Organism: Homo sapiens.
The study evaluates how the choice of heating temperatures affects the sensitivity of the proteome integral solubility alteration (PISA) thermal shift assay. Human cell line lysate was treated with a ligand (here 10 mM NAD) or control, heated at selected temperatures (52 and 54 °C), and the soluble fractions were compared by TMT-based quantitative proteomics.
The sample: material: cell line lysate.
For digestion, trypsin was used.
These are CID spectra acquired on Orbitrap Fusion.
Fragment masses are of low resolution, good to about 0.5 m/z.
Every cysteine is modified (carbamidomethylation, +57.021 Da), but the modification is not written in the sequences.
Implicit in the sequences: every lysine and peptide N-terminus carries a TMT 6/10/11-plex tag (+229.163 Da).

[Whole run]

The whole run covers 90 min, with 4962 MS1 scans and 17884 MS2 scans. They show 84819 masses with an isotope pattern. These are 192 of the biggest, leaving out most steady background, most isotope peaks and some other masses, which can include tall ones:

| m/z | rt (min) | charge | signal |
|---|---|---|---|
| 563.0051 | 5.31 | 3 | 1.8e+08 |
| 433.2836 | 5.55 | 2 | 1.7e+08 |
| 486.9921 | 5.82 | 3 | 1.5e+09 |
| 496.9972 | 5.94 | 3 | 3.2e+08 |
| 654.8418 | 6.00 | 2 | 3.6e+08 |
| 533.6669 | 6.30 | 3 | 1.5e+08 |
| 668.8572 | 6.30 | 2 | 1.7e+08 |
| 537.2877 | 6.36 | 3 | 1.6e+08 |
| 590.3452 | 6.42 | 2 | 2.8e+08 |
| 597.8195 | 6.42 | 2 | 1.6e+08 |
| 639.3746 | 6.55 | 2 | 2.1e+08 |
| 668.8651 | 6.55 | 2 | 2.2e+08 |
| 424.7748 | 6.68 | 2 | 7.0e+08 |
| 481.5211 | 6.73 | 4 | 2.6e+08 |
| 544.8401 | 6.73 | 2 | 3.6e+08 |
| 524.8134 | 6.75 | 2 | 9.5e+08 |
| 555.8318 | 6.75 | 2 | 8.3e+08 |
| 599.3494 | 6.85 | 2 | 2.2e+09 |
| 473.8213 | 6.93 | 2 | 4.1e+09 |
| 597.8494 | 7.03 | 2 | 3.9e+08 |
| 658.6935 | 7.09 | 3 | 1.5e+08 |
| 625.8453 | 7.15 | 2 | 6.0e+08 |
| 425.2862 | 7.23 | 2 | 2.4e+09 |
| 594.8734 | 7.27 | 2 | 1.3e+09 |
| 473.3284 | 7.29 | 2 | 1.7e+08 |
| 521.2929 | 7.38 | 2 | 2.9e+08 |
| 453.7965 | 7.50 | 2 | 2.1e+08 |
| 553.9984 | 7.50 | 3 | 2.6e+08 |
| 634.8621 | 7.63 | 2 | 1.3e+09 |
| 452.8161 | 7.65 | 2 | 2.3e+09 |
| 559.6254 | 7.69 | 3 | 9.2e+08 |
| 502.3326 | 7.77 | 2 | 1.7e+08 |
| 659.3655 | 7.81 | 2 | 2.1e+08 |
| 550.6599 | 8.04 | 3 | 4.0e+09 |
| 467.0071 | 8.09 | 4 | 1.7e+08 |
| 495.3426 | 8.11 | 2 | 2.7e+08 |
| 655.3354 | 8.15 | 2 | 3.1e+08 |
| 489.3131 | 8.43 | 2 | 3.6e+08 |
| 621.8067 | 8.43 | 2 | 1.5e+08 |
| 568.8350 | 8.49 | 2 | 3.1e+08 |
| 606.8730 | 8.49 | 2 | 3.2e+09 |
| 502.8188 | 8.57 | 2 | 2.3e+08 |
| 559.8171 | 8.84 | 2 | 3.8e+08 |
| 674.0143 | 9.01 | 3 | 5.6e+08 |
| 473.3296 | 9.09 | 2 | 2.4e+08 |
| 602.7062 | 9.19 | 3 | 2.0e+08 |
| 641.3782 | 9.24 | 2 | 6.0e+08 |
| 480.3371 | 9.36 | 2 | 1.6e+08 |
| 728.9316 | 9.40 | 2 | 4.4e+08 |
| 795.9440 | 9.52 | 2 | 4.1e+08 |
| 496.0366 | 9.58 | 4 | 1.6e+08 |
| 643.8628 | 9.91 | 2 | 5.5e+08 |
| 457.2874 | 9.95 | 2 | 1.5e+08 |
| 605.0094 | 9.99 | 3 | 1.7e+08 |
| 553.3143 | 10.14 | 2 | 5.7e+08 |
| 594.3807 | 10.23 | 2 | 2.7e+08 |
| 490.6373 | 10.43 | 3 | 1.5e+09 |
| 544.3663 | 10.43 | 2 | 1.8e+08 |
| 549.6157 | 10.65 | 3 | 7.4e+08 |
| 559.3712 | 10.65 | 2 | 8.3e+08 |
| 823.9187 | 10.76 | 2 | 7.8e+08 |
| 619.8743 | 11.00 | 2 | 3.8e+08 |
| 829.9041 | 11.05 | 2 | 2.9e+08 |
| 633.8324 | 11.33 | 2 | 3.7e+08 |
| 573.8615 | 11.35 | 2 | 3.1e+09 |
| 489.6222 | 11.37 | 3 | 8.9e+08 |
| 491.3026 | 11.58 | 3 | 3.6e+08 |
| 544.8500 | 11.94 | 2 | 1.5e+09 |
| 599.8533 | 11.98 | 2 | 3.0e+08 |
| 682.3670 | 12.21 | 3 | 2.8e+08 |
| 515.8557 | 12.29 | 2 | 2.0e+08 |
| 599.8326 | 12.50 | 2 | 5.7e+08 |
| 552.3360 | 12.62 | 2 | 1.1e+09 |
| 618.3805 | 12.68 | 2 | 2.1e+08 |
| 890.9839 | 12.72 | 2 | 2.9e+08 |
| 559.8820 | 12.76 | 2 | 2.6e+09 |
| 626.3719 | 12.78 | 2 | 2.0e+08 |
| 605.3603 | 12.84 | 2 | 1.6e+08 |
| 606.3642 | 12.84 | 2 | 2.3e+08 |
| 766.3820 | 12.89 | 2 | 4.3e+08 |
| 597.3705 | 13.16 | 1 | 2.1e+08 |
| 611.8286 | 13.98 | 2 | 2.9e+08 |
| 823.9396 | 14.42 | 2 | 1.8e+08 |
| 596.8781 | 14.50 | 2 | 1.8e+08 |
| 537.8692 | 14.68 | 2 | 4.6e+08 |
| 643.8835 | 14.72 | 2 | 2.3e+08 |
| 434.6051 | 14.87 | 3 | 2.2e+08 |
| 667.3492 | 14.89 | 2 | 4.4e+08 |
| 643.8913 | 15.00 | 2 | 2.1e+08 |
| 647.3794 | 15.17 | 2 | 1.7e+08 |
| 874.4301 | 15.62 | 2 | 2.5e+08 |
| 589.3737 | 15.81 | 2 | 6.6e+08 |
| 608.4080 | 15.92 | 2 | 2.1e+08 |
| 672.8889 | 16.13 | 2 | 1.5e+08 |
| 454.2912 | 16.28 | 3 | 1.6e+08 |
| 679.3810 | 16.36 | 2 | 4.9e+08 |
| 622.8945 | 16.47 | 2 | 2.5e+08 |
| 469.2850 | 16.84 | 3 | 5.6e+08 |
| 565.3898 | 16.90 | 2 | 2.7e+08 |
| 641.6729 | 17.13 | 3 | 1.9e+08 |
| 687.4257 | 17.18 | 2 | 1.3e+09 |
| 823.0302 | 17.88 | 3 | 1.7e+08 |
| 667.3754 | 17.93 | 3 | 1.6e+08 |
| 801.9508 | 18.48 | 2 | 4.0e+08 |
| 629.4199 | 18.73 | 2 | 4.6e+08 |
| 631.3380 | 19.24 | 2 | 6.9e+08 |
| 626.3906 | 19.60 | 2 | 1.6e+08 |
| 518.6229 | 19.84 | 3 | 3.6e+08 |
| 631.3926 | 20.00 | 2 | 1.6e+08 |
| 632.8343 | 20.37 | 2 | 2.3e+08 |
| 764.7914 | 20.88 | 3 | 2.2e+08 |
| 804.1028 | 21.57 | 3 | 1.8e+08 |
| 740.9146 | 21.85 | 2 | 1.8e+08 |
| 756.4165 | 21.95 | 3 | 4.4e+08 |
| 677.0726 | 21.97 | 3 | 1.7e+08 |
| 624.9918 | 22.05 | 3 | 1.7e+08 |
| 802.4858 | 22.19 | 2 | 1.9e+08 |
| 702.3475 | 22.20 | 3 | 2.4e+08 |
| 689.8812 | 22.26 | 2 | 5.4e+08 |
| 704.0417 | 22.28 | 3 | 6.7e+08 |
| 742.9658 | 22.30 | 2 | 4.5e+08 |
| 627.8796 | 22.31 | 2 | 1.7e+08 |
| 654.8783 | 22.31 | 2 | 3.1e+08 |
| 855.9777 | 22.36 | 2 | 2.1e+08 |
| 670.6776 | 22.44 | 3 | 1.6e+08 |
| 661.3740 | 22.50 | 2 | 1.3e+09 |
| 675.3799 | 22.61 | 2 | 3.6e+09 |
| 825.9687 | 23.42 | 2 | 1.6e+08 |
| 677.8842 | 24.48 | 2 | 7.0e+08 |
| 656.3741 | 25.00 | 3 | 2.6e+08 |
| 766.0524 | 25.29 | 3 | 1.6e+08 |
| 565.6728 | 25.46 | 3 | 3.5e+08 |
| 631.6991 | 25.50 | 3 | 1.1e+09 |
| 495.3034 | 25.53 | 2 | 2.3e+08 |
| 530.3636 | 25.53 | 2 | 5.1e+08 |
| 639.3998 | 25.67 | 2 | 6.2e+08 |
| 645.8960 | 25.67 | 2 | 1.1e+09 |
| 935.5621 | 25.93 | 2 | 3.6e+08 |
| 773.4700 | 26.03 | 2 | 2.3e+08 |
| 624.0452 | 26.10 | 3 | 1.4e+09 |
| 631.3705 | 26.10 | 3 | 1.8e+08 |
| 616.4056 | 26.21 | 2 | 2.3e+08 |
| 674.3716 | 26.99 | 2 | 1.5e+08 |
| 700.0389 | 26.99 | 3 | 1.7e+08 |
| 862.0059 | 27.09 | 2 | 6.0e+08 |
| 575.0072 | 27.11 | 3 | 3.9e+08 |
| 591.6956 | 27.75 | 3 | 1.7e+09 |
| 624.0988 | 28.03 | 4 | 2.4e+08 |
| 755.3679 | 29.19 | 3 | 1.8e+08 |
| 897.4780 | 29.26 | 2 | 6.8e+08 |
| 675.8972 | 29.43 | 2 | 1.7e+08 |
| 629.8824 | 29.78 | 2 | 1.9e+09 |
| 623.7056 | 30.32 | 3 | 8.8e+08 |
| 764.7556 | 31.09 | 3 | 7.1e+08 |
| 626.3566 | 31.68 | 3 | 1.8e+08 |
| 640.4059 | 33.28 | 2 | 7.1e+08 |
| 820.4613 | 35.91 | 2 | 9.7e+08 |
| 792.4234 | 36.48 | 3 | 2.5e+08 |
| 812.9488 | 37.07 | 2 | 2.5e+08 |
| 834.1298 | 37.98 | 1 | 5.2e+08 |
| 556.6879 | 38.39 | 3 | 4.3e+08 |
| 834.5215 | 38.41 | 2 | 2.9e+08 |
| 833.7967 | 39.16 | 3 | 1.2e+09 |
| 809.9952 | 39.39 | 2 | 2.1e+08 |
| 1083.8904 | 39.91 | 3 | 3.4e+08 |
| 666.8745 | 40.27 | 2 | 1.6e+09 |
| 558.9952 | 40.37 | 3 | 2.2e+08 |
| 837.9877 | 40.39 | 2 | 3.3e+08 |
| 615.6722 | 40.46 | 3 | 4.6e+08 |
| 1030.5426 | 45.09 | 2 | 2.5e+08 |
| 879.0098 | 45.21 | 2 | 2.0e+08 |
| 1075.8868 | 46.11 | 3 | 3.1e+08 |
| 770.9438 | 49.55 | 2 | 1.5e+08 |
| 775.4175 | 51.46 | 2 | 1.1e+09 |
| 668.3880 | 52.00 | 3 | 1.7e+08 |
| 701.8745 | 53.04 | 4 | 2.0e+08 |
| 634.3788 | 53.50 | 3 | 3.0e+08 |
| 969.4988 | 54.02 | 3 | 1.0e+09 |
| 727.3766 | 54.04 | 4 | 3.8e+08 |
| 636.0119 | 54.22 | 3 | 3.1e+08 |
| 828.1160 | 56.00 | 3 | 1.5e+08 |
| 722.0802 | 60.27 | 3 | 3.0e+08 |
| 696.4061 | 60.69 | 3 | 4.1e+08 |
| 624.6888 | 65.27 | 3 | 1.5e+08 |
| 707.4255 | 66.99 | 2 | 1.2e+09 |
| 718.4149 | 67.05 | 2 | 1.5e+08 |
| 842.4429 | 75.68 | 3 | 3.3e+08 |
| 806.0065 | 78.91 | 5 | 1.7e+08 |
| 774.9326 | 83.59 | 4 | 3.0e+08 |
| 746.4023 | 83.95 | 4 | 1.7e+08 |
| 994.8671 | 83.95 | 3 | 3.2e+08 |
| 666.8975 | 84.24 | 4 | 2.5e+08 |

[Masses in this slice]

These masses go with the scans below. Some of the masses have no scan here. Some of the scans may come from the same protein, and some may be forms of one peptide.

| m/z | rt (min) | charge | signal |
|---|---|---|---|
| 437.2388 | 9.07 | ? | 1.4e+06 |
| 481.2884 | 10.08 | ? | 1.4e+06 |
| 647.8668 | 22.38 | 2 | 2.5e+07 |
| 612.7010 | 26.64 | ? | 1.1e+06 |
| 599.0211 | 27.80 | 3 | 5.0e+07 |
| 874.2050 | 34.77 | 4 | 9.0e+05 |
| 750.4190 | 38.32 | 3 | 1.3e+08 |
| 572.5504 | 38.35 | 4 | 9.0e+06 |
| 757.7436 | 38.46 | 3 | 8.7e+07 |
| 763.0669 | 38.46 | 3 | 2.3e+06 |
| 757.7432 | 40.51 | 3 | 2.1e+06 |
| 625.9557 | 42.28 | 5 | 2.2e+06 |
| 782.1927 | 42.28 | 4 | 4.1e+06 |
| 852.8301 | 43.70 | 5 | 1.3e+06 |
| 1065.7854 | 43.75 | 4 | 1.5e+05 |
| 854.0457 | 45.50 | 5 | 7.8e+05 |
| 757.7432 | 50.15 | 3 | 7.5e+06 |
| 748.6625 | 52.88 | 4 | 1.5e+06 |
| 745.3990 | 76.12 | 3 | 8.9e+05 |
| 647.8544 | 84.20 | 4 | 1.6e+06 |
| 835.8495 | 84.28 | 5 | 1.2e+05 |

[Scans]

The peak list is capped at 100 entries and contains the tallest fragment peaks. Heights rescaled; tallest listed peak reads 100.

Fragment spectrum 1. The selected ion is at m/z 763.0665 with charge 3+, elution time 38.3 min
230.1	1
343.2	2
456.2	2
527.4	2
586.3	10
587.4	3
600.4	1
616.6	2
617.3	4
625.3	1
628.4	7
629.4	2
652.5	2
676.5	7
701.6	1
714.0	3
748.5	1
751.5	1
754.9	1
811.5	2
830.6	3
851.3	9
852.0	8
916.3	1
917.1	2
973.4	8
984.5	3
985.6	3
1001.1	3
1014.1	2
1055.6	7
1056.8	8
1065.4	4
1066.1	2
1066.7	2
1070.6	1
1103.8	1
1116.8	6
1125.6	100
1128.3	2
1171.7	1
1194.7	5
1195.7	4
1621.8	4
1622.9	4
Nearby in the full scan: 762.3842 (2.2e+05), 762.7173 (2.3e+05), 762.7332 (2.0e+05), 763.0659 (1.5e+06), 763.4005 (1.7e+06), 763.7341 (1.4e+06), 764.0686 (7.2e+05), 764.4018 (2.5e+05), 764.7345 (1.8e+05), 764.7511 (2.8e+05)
Annotated peaks: 586.3 = y5 | 984.5 = y9 | 1055.6 = y10 | 830.6 = y15++ | 973.4 = y18++ | 343.2 = b1 | 527.4 = b3 | 628.4 = b4 | 617.3 = b9++ | 652.5 = b10++ | 851.3 = b14++ | 1056.8 = b18++ | 587.4 = y5 isotope | 629.4 = b4 isotope
Proposed sequence: ILATPPQEDAPSVDIANIR plus a calcium ion in place of two protons (+37.947 Da), site not determined - weak, 40%
From: Transketolase (TKT, P29401), if the peptide is right

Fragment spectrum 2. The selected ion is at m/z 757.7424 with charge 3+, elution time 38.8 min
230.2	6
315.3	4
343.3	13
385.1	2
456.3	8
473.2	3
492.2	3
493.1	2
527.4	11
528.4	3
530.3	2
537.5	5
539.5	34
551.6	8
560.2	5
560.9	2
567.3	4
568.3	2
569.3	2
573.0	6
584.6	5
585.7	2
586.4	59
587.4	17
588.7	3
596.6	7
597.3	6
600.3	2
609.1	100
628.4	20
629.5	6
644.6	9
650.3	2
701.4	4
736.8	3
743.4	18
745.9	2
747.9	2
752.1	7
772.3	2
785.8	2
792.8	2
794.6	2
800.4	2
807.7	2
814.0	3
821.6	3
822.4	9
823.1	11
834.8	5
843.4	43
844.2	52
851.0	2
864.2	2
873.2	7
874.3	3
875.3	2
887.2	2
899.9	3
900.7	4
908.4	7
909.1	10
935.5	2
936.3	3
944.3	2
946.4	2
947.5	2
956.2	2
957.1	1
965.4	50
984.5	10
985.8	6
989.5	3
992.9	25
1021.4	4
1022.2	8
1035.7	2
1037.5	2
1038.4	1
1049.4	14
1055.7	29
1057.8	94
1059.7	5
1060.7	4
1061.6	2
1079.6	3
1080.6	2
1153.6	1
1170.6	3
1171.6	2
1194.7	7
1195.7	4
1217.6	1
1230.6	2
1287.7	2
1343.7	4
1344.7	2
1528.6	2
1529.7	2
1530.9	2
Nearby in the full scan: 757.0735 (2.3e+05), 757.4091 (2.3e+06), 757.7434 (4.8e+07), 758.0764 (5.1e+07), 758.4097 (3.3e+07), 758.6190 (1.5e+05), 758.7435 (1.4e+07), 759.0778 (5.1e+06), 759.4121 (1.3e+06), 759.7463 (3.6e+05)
Annotated peaks: none
Proposed sequence: no reliable match

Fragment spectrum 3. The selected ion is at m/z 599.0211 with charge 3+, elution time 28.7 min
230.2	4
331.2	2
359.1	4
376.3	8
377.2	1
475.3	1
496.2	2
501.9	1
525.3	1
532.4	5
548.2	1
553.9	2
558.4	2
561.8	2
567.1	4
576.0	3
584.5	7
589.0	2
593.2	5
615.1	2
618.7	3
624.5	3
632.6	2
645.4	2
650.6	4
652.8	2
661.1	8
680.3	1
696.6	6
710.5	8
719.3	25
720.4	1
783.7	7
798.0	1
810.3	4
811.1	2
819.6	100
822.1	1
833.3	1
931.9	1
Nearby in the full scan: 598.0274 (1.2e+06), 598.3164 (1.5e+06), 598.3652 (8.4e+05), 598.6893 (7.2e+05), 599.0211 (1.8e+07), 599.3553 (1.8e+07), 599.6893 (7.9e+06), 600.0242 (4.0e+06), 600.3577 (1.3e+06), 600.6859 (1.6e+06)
Annotated peaks: none
Proposed sequence: none found

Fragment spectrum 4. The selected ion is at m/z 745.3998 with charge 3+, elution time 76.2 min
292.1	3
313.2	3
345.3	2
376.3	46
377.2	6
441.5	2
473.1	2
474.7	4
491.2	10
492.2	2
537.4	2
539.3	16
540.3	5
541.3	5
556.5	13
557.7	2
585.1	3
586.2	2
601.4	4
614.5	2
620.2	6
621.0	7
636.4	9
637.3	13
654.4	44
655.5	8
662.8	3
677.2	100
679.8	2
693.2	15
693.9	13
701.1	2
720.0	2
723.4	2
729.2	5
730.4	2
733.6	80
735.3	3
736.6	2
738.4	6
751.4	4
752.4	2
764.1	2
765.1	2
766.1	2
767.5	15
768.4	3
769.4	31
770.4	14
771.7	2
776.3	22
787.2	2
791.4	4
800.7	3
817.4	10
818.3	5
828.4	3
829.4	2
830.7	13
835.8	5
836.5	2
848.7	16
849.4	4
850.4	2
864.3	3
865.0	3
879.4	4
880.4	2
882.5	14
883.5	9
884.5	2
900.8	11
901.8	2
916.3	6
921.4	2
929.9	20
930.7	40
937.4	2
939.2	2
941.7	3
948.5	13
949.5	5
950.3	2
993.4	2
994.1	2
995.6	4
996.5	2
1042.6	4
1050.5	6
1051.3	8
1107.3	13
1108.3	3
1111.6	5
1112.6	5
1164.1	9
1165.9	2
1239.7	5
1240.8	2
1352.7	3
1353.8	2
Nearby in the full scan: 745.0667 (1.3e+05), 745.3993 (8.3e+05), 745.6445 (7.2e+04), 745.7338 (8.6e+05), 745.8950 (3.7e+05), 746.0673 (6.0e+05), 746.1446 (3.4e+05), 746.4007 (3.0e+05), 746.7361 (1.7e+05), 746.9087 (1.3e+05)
Annotated peaks: 376.3 = y1 | 539.3 = y2 | 769.4 = y4 | 882.5 = y5 | 995.6 = y6 | 817.4 = b5 | 948.5 = b6 | 1111.6 = b7 | 556.5 = b7++ | 1239.7 = b8 | 1352.7 = b9 | 677.2 = b9++ | 733.6 = b10++ | 848.7 = b12++ | 929.9 = b13++ | 637.3 = y3-NH3 | 751.4 = y4-H2O | 636.4 = b4-H2O or y3-H2O | 654.4 = y3 or b4 | 377.2 = y1 isotope | 540.3 = y2 isotope | 770.4 = y4 isotope | 818.3 = b5 isotope | 883.5 = y5 isotope | 949.5 = b6 isotope | 996.5 = y6 isotope | 1240.8 = b8 isotope | 1353.8 = b9 isotope
Proposed sequence: DPVLYMYQLLDDYK - very strong, 99%
From: Spindlin-2A (SPIN2A, Q99865) (or a close relative)

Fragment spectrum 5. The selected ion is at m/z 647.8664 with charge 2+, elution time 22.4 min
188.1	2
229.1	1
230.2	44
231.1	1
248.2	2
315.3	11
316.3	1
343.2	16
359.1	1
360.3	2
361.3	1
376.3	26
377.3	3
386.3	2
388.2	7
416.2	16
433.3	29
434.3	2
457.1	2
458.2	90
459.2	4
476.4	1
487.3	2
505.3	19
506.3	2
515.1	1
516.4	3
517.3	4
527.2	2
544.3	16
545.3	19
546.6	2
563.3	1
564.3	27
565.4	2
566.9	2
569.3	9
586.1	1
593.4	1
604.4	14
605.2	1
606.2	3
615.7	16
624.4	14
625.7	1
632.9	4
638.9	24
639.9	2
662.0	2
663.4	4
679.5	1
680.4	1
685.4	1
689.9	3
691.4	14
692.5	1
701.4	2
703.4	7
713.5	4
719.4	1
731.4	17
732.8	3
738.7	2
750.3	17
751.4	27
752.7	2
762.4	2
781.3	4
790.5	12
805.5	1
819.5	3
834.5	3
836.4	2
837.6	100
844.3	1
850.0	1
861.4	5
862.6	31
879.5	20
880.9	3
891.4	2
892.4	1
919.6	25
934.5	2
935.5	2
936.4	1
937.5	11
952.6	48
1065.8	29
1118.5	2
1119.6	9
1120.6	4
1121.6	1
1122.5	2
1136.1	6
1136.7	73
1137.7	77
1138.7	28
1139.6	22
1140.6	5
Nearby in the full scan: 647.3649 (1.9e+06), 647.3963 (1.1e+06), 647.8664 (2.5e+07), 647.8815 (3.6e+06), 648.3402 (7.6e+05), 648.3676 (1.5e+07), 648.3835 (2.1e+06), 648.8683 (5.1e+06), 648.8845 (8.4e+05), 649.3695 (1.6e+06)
Annotated peaks: 376.3 = y1 | 433.3 = y2 | 564.3 = y3 | 750.3 = y4 | 837.6 = y5 | 952.6 = y6 | 343.2 = b1 | 458.2 = b2 | 545.3 = b3 | 731.4 = b4 | 862.6 = b5 | 416.2 = y2-NH3 | 819.5 = y5-H2O | 935.5 = y6-NH3 | 713.5 = b4-H2O | 315.3 = a1 | 517.3 = a3 | 703.4 = a4 | 638.9 = parent-H2O++ | 377.3 = y1 isotope | 434.3 = y2 isotope | 459.2 = b2 isotope | 565.4 = y3 isotope | 936.4 = y6-NH3 isotope
Proposed sequence: IDSWMGK - very strong, 99%
From: ATP-dependent DNA helicase Q1 (RECQL, P46063)

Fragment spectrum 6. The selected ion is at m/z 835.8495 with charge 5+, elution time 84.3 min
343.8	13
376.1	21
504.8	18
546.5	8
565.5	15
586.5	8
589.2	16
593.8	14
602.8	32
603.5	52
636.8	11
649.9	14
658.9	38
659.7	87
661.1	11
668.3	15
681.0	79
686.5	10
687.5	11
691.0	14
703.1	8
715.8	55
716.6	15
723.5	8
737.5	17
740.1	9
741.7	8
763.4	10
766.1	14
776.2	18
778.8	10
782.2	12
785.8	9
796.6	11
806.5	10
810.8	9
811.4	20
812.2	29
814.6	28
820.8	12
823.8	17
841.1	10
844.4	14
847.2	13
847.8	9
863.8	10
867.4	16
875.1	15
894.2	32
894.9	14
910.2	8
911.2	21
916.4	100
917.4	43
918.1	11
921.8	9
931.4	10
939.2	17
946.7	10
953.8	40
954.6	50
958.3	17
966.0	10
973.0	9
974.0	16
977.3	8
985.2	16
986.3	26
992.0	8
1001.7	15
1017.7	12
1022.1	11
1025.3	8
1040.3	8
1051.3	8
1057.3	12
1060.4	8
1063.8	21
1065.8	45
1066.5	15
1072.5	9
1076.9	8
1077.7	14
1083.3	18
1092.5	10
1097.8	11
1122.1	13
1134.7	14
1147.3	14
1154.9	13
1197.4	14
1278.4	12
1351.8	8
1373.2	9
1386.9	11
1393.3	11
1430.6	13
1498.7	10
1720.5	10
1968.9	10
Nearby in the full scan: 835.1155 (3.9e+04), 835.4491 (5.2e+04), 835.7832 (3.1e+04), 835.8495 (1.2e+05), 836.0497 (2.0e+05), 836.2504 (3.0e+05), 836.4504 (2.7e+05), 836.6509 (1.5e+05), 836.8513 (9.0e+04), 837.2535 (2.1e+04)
Annotated peaks: 376.1 = y1 | 796.6 = y4 | 504.8 = y6++ | 681.0 = y9++ | 737.5 = y10++ | 1197.4 = y18++ | 1373.2 = y22++ | 953.8 = y23+++ | 687.5 = b5 | 546.5 = b8++ | 1430.6 = b11 | 715.8 = b11++ | 1278.4 = b22++ | 1351.8 = b23++ | 602.8 = y8++ or b9++
Proposed sequence: AASLDCEDLLLPIAAMLSVENVFIRPVDPEYQK - strong, 90%
From: Probable ATP-dependent RNA helicase DHX40 (DHX40, Q8IX18)

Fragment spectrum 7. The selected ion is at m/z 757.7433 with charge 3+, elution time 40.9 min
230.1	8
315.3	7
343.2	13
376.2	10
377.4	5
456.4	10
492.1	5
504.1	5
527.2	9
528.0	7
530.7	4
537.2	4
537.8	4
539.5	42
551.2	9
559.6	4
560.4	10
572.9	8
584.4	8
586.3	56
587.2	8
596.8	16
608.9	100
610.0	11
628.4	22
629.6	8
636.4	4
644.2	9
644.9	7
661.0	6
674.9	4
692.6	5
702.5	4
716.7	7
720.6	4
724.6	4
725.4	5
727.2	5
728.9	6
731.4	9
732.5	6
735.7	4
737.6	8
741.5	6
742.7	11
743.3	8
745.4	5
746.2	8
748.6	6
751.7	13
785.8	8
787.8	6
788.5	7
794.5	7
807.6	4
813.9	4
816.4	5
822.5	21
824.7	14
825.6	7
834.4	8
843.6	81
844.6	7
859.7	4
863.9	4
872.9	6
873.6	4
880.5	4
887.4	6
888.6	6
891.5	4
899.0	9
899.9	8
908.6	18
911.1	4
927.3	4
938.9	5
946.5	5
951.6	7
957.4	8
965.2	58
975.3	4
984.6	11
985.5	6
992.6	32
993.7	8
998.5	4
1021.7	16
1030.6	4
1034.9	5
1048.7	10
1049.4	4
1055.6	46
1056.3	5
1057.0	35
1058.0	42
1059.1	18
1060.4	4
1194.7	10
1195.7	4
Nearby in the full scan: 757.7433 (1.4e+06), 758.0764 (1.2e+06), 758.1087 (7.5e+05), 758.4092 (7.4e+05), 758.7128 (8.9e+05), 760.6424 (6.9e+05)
Annotated peaks: 586.3 = y5 | 887.4 = y8 | 984.6 = y9 | 1055.6 = y10 | 872.9 = y16++ | 908.6 = y17++ | 965.2 = y18++ | 343.2 = b1 | 456.4 = b2 | 527.2 = b3 | 628.4 = b4 | 608.9 = b9++ | 644.2 = b10++ | 785.8 = b13++ | 843.6 = b14++ | 992.6 = b17++ | 834.4 = b14-H2O++ | 315.3 = a1 | 822.5 = b6 or y15++ | 751.7 = parent-H2O+++ | 587.2 = y5 isotope | 985.5 = y9 isotope
Proposed sequence: ILATPPQEDAPSVDIANIR + a sodium ion in place of a proton (+21.982 Da) (site open) - strong, 90%
From: Transketolase (TKT, P29401)

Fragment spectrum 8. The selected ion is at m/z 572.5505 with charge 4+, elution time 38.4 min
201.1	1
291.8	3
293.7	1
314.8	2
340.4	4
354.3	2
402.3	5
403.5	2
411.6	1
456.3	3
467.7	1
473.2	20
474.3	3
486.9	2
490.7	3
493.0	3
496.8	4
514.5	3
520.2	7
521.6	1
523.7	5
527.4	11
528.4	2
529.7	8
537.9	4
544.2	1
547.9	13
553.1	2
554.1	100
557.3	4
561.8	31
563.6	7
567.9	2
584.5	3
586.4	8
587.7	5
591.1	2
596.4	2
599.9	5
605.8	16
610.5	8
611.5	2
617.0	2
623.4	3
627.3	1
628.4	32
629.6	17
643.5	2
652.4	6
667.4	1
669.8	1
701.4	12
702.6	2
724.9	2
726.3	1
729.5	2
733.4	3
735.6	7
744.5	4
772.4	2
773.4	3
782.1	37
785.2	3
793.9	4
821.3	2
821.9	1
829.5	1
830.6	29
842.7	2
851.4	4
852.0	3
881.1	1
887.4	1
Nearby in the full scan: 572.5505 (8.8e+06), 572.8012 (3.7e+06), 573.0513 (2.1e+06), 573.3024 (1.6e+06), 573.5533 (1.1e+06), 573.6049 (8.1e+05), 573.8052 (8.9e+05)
Against scan 7, the neutral mass is about 15.96 Da heavier. The peaks in common include that scan's b3, b4 and y5. Shifted by that mass, divided by the ion's charge: scan 7's b10++ to 652.4, b13++ to 793.9.
Annotated peaks: 402.3 = y3 | 473.2 = y4 | 586.4 = y5 | 701.4 = y6 | 493.0 = y9++ | 733.4 = y13++ | 782.1 = y14++ | 830.6 = y15++ | 527.4 = b3 | 628.4 = b4 | 652.4 = b10++ | 793.9 = b13++ | 610.5 = b4-H2O | 474.3 = y4 isotope | 611.5 = b4-H2O isotope | 629.6 = b4 isotope | 702.6 = y6 isotope
Proposed sequence: ILATPPQEDAPSVDIANIR, carrying a calcium ion in place of two protons (+37.947 Da) at an undetermined site - strong, 90%
From: Transketolase (TKT, P29401)

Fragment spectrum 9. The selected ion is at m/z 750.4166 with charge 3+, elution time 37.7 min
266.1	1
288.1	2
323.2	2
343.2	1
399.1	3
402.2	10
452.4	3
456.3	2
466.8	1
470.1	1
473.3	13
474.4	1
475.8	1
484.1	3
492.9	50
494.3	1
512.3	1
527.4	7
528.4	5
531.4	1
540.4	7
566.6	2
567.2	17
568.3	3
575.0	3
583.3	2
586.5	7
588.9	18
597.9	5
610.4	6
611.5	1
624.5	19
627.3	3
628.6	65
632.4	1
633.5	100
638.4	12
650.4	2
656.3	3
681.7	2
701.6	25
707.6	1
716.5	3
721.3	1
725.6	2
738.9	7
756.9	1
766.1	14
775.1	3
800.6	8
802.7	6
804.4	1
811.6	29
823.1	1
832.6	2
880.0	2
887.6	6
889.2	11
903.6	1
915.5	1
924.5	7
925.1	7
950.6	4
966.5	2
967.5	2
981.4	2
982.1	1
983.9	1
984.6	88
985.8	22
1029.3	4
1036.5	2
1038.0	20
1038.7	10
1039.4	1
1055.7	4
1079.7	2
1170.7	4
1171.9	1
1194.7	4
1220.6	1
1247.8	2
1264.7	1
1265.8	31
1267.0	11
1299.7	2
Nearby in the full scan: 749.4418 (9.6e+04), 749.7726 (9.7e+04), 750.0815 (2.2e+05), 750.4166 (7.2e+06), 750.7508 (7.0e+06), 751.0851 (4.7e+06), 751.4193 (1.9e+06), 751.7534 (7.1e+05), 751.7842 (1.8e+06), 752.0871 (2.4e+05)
Against scan 7, the neutral mass is about 21.98 Da lighter. The peaks in common include that scan's b3, b4, y5, y8, y9 and y10. Shifted by that mass, divided by the ion's charge: that scan's b9++ to 597.9, b10++ to 633.5, b13++ to 775.1, b14++ to 832.6.
Annotated peaks: 288.1 = y2 | 402.2 = y3 | 473.3 = y4 | 586.5 = y5 | 701.6 = y6 | 800.6 = y7 | 887.6 = y8 | 984.6 = y9 | 492.9 = y9++ | 1055.7 = y10 | 1170.7 = y11 | 811.6 = y15++ | 527.4 = b3 | 628.6 = b4 | 950.6 = b7 | 1079.7 = b8 | 1194.7 = b9 | 597.9 = b9++ | 1265.8 = b10 | 633.5 = b10++ | 775.1 = b13++ | 832.6 = b14++ | 924.5 = b16++ | 1038.0 = b18++ | 967.5 = y9-NH3 | 610.4 = b4-H2O | 588.9 = b9-H2O++ | 624.5 = b10-H2O++ | 716.5 = b12-H2O++ | 766.1 = b13-H2O++ | 1029.3 = b18-H2O++ | 474.4 = y4 isotope | 611.5 = b4-H2O isotope | 1171.9 = y11 isotope | 1267.0 = b10 isotope
Proposed sequence: ILATPPQEDAPSVDIANIR - very strong, 99%
From: Transketolase (TKT, P29401)

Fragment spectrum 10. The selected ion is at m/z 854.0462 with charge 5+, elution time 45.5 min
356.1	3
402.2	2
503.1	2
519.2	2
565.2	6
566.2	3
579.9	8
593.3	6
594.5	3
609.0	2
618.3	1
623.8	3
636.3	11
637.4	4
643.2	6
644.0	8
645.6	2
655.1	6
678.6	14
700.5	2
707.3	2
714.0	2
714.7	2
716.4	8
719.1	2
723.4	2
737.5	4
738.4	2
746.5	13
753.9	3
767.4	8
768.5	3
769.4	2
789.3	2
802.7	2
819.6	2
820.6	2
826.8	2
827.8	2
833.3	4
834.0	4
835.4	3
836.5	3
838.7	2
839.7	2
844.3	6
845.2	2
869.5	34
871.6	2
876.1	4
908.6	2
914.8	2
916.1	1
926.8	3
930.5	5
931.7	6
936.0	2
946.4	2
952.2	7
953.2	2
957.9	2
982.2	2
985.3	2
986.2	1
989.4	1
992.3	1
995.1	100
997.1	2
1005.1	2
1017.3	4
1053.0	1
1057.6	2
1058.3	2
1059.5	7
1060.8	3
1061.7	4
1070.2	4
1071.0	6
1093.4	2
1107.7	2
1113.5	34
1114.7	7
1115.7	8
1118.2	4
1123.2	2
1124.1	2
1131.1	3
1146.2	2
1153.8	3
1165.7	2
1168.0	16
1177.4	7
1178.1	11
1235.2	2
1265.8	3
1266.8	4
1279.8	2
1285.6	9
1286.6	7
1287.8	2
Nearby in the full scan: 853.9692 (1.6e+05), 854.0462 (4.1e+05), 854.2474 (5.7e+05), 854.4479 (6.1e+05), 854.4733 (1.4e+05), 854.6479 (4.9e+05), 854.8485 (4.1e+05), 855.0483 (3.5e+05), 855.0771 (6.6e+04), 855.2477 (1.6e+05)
Annotated peaks: 565.2 = y4 | 636.3 = y5 | 767.4 = y6 | 930.5 = y7 | 1059.5 = y8 | 1285.6 = y10 | 1265.8 = y21++ | 737.5 = b4 | 869.5 = b14++ | 678.6 = b17+++ | 716.4 = b18+++ | 566.2 = y4 isotope | 637.4 = y5 isotope | 738.4 = b4 isotope | 768.5 = y6 isotope | 1286.6 = y10 isotope
Proposed sequence: LCPHPLLRPPPSAAPQAILCHPSLQPEEYMAYVQR - very strong, 99%
From: Protein OS-9 (OS9, Q13438)

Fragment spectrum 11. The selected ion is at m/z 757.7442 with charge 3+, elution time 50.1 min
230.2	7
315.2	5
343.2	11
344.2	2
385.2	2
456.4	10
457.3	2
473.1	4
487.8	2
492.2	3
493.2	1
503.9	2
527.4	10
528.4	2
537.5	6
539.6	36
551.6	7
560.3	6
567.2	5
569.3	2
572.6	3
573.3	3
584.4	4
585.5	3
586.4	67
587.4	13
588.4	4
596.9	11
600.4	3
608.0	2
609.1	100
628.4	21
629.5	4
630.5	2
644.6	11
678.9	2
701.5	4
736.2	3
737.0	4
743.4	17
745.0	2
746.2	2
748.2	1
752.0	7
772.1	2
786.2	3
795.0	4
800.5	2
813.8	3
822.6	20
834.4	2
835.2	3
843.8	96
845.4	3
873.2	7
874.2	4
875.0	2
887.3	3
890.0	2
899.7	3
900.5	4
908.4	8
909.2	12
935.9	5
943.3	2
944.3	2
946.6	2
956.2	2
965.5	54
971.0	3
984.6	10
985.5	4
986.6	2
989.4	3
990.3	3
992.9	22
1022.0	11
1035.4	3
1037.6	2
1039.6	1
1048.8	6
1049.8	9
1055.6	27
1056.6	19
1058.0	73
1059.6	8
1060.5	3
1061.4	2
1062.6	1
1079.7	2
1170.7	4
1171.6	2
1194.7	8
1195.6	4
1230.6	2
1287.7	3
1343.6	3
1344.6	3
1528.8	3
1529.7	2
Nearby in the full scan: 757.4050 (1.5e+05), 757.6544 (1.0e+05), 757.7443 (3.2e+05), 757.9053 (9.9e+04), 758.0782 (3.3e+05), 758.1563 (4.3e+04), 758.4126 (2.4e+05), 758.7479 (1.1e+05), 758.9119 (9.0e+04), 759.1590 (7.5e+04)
Same precursor as scan 7, but 9 min later. A modification may sit on another residue here, which would move the fragments between the two sites. Shared peaks include scan 7's b10++, b14++, b17++, y5, y9, y10, y17++ and y18++.
Annotated peaks: 586.4 = y5 | 701.5 = y6 | 800.5 = y7 | 984.6 = y9 | 1055.6 = y10 | 596.9 = y11++ | 908.4 = y17++ | 965.5 = y18++ | 343.2 = b1 | 456.4 = b2 | 527.4 = b3 | 628.4 = b4 | 1079.7 = b8 | 609.1 = b9++ | 1287.7 = b10 | 644.6 = b10++ | 843.8 = b14++ | 992.9 = b17++ | 1037.6 = y10-H2O | 1528.8 = y14-H2O | 315.2 = a1 | 822.6 = b6 or y15++ | 457.3 = b2 isotope | 587.4 = y5 isotope | 629.5 = b4 isotope | 985.5 = y9 isotope | 1056.6 = y10 isotope
Proposed sequence: ILATPPQEDAPSVDIANIR and a sodium ion in place of a proton (+21.982 Da), position not fixed by the fragments - strong, 90%
From: Transketolase (TKT, P29401)

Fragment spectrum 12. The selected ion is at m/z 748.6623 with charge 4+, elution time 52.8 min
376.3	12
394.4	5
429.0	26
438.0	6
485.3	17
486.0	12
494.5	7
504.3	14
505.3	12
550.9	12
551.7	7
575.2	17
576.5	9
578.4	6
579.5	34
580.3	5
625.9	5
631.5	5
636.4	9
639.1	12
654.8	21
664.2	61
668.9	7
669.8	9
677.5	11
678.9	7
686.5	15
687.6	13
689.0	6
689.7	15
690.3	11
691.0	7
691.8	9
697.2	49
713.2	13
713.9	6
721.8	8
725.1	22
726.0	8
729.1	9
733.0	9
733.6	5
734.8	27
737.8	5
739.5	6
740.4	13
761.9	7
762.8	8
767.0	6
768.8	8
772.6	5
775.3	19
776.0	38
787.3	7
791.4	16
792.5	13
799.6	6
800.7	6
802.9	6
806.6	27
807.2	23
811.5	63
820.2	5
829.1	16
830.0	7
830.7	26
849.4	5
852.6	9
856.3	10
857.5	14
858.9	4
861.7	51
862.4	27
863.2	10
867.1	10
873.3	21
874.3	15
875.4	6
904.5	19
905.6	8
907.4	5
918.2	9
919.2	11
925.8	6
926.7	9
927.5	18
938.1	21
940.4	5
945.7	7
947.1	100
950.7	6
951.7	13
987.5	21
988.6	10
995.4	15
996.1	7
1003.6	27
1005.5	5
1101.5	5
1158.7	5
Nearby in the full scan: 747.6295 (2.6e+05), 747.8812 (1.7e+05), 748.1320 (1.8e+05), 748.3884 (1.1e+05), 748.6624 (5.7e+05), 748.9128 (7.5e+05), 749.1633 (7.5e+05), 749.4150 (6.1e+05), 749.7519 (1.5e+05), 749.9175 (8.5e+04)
Annotated peaks: none
Proposed sequence: no reliable match

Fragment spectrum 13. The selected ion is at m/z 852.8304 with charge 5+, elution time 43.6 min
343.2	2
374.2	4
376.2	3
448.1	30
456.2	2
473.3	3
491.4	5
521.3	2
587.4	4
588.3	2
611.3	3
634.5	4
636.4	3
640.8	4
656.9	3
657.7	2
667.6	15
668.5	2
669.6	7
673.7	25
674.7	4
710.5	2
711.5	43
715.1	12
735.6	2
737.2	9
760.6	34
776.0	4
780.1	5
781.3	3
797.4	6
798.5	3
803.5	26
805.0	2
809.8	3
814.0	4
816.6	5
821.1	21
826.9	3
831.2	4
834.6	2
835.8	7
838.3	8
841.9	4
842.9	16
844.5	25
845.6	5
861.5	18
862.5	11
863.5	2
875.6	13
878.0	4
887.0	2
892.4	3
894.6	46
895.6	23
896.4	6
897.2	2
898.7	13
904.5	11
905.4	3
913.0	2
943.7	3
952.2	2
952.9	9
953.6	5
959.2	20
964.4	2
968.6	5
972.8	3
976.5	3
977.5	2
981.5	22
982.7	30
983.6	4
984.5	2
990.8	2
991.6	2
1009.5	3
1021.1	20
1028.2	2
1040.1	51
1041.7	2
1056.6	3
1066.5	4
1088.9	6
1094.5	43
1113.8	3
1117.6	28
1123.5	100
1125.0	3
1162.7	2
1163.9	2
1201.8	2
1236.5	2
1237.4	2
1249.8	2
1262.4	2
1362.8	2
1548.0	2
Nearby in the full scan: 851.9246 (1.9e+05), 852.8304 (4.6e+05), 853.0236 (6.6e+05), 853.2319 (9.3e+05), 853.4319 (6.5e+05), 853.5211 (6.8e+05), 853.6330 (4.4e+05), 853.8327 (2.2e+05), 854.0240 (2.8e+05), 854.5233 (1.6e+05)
Annotated peaks: 374.2 = y3 | 473.3 = y4 | 587.4 = y5 | 797.4 = y7 | 894.6 = y8 | 448.1 = y8++ | 981.5 = y9 | 1201.8 = y11 | 735.6 = b5 | 760.6 = b18+++ | 803.5 = b19+++ | 904.5 = b22+++ | 588.3 = y5 isotope | 798.5 = y7 isotope | 895.6 = y8 isotope
Proposed sequence: ALIHAPPQRPQDDYSVLFEDTSYADGYSPPLNVAQR - very strong, 99%
From: SAGA-associated factor 29 (SGF29, Q96ES7)

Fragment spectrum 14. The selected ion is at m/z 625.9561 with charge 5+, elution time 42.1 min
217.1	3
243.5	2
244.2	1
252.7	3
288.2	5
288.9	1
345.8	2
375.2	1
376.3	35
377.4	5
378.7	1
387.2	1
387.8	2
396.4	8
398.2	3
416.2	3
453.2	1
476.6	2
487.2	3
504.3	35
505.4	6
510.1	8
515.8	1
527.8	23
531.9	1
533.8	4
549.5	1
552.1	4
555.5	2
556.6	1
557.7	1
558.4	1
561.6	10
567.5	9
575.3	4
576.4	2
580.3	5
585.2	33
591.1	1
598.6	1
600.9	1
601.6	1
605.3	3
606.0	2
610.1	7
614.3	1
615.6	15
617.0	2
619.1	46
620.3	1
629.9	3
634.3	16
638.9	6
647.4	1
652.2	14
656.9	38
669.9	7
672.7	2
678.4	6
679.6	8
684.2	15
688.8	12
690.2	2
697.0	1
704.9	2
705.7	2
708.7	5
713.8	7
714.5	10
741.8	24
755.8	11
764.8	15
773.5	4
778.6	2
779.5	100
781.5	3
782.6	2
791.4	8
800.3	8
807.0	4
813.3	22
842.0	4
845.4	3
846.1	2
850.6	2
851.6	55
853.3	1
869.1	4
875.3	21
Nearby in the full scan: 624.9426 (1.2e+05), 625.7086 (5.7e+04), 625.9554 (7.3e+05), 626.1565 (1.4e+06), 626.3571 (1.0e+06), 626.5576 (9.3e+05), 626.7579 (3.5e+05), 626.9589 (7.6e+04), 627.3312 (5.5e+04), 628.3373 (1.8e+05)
Annotated peaks: 376.3 = y1 | 504.3 = y2 | 575.3 = y3 | 791.4 = y5 | 396.4 = y5++ | 510.1 = y12+++ | 567.5 = y14+++ | 741.8 = b19+++ | 779.5 = b20+++ | 851.6 = b22+++ | 764.8 = y12++ or b12++ | 377.4 = y1 isotope | 505.4 = y2 isotope | 576.4 = y3 isotope
Proposed sequence: RQFPNASLIGLTATATNHVLTDAQK - very strong, 99%
From: ATP-dependent DNA helicase Q1 (RECQL, P46063)

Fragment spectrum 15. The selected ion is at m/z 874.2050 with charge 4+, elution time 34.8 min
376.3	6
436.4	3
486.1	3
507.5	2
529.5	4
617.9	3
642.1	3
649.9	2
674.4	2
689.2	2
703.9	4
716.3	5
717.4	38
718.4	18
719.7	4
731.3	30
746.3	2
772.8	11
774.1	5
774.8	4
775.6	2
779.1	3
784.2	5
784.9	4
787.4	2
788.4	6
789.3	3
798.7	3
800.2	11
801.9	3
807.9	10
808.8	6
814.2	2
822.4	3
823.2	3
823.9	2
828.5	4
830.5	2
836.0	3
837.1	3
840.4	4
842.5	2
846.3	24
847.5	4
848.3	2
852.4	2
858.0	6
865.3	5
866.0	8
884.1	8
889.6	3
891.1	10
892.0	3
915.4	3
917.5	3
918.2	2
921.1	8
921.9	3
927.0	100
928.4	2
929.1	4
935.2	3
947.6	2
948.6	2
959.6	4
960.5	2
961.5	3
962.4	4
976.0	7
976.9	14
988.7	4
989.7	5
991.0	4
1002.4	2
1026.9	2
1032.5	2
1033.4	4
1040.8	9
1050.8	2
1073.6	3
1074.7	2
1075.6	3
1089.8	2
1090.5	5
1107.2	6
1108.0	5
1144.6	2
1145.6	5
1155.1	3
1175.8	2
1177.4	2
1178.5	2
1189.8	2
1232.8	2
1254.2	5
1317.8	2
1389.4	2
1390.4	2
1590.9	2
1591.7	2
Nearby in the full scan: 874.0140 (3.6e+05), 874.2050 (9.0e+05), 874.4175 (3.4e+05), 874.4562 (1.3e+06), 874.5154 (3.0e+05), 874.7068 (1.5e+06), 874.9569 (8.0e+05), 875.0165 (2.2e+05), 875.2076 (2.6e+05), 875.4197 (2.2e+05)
Annotated peaks: 376.3 = y1 | 717.4 = y4 | 846.3 = y5 | 959.6 = y6 | 1073.6 = y7 | 1144.6 = y8 | 891.1 = y14++ | 947.6 = y15++ | 976.0 = y16++ | 689.2 = b4 | 788.4 = b5 | 1075.6 = b8 | 772.8 = b12++ | 961.5 = b16++ | 1107.2 = b19++ | 1175.8 = b20++ | 807.9 = b21+++ | 828.5 = y5-H2O | 718.4 = y4 isotope | 789.3 = b5 isotope | 960.5 = y6 isotope | 1074.7 = y7 isotope
Proposed sequence: DSEQVTVSLQNLGIHAGAYHANLEPEDK - very strong, 99%
From: ATP-dependent DNA helicase Q1 (RECQL, P46063)

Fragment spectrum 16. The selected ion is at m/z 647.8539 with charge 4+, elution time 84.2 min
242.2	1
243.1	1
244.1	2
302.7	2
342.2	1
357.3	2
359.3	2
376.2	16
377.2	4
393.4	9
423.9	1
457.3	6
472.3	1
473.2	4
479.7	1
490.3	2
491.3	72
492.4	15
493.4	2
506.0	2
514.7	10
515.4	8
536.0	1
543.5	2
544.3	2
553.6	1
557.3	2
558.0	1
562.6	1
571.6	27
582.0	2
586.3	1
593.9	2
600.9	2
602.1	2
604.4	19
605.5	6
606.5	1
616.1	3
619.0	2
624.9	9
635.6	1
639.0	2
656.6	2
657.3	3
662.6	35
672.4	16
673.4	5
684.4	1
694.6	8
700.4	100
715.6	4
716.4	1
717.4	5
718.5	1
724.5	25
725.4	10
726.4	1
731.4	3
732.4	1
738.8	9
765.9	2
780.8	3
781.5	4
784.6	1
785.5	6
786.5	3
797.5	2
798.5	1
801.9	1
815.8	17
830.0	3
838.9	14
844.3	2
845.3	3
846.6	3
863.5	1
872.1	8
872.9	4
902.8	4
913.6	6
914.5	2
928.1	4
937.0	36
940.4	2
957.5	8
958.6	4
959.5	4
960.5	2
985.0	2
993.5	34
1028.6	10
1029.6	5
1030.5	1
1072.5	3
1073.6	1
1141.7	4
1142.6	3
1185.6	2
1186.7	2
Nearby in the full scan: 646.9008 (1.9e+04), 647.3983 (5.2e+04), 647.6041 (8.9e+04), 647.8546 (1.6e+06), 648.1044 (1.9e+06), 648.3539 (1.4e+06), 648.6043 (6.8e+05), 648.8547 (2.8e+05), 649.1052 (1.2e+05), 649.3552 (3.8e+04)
Annotated peaks: 376.2 = y1 | 491.3 = y2 | 604.4 = y3 | 302.7 = y3++ | 846.6 = y5 | 724.5 = y10++ | 838.9 = y12++ | 672.4 = b4 | 785.5 = b5 | 393.4 = b5++ | 913.6 = b6 | 1028.6 = b7 | 514.7 = b7++ | 1141.7 = b8 | 571.6 = b8++ | 765.9 = b11++ | 815.8 = b12++ | 872.1 = b13++ | 473.2 = y2-H2O | 515.4 = a3 | 377.2 = y1 isotope | 492.4 = y2 isotope | 605.5 = y3 isotope | 673.4 = b4 isotope | 786.5 = b5 isotope | 914.5 = b6 isotope | 1029.6 = b7 isotope | 1142.6 = b8 isotope
Proposed sequence: IEAELQDICNDVLELLDK - very strong, 99%
From: 14-3-3 protein beta/alpha (YWHAB, P31946)

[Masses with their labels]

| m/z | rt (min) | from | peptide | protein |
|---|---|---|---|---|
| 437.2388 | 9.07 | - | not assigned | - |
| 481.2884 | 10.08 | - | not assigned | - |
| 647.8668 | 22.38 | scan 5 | IDSWMGK | RECQL |
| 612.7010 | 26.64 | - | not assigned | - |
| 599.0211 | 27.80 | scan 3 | not assigned | - |
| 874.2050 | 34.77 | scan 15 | DSEQVTVSLQNLGIHAGAYHANLEPEDK | RECQL |
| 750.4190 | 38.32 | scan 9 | ILATPPQEDAPSVDIANIR | TKT |
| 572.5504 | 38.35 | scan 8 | ILATPPQEDAPSVDIANIR and a calcium ion in place of two protons (+37.947 Da), position not fixed by the fragments | TKT |
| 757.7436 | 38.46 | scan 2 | not assigned | - |
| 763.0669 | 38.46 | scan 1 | ILATPPQEDAPSVDIANIR, carrying a calcium ion in place of two protons (+37.947 Da) at an undetermined site (only a guess) | TKT, if the peptide is right |
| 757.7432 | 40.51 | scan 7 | ILATPPQEDAPSVDIANIR with a sodium ion in place of a proton (+21.982 Da); the site is not settled | TKT |
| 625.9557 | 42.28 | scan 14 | RQFPNASLIGLTATATNHVLTDAQK | RECQL |
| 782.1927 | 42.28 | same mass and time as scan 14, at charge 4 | RQFPNASLIGLTATATNHVLTDAQK | RECQL |
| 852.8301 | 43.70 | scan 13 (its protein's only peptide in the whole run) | ALIHAPPQRPQDDYSVLFEDTSYADGYSPPLNVAQR | SGF29 (rests on one peptide) |
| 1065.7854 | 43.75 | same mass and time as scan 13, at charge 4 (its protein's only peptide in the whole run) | ALIHAPPQRPQDDYSVLFEDTSYADGYSPPLNVAQR | SGF29 (rests on one peptide) |
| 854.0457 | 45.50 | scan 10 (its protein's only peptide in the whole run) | LCPHPLLRPPPSAAPQAILCHPSLQPEEYMAYVQR | OS9 (rests on one peptide) |
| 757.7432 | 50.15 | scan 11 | ILATPPQEDAPSVDIANIR and a sodium ion in place of a proton (+21.982 Da), position not fixed by the fragments | TKT |
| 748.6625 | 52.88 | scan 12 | not assigned | - |
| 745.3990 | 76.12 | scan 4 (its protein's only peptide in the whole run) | DPVLYMYQLLDDYK | SPIN2A (or a close relative) (rests on one peptide) |
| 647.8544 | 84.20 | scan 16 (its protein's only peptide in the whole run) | IEAELQDICNDVLELLDK | YWHAB (rests on one peptide) |
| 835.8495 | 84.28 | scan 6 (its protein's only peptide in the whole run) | AASLDCEDLLLPIAAMLSVENVFIRPVDPEYQK | DHX40 (rests on one peptide) |

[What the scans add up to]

- Scans 5, 14 and 15: 3 peptides of ATP-dependent DNA helicase Q1 (RECQL, P46063). These scans cover residues 243-267, 326-353 and 516-522 of its 649 residues.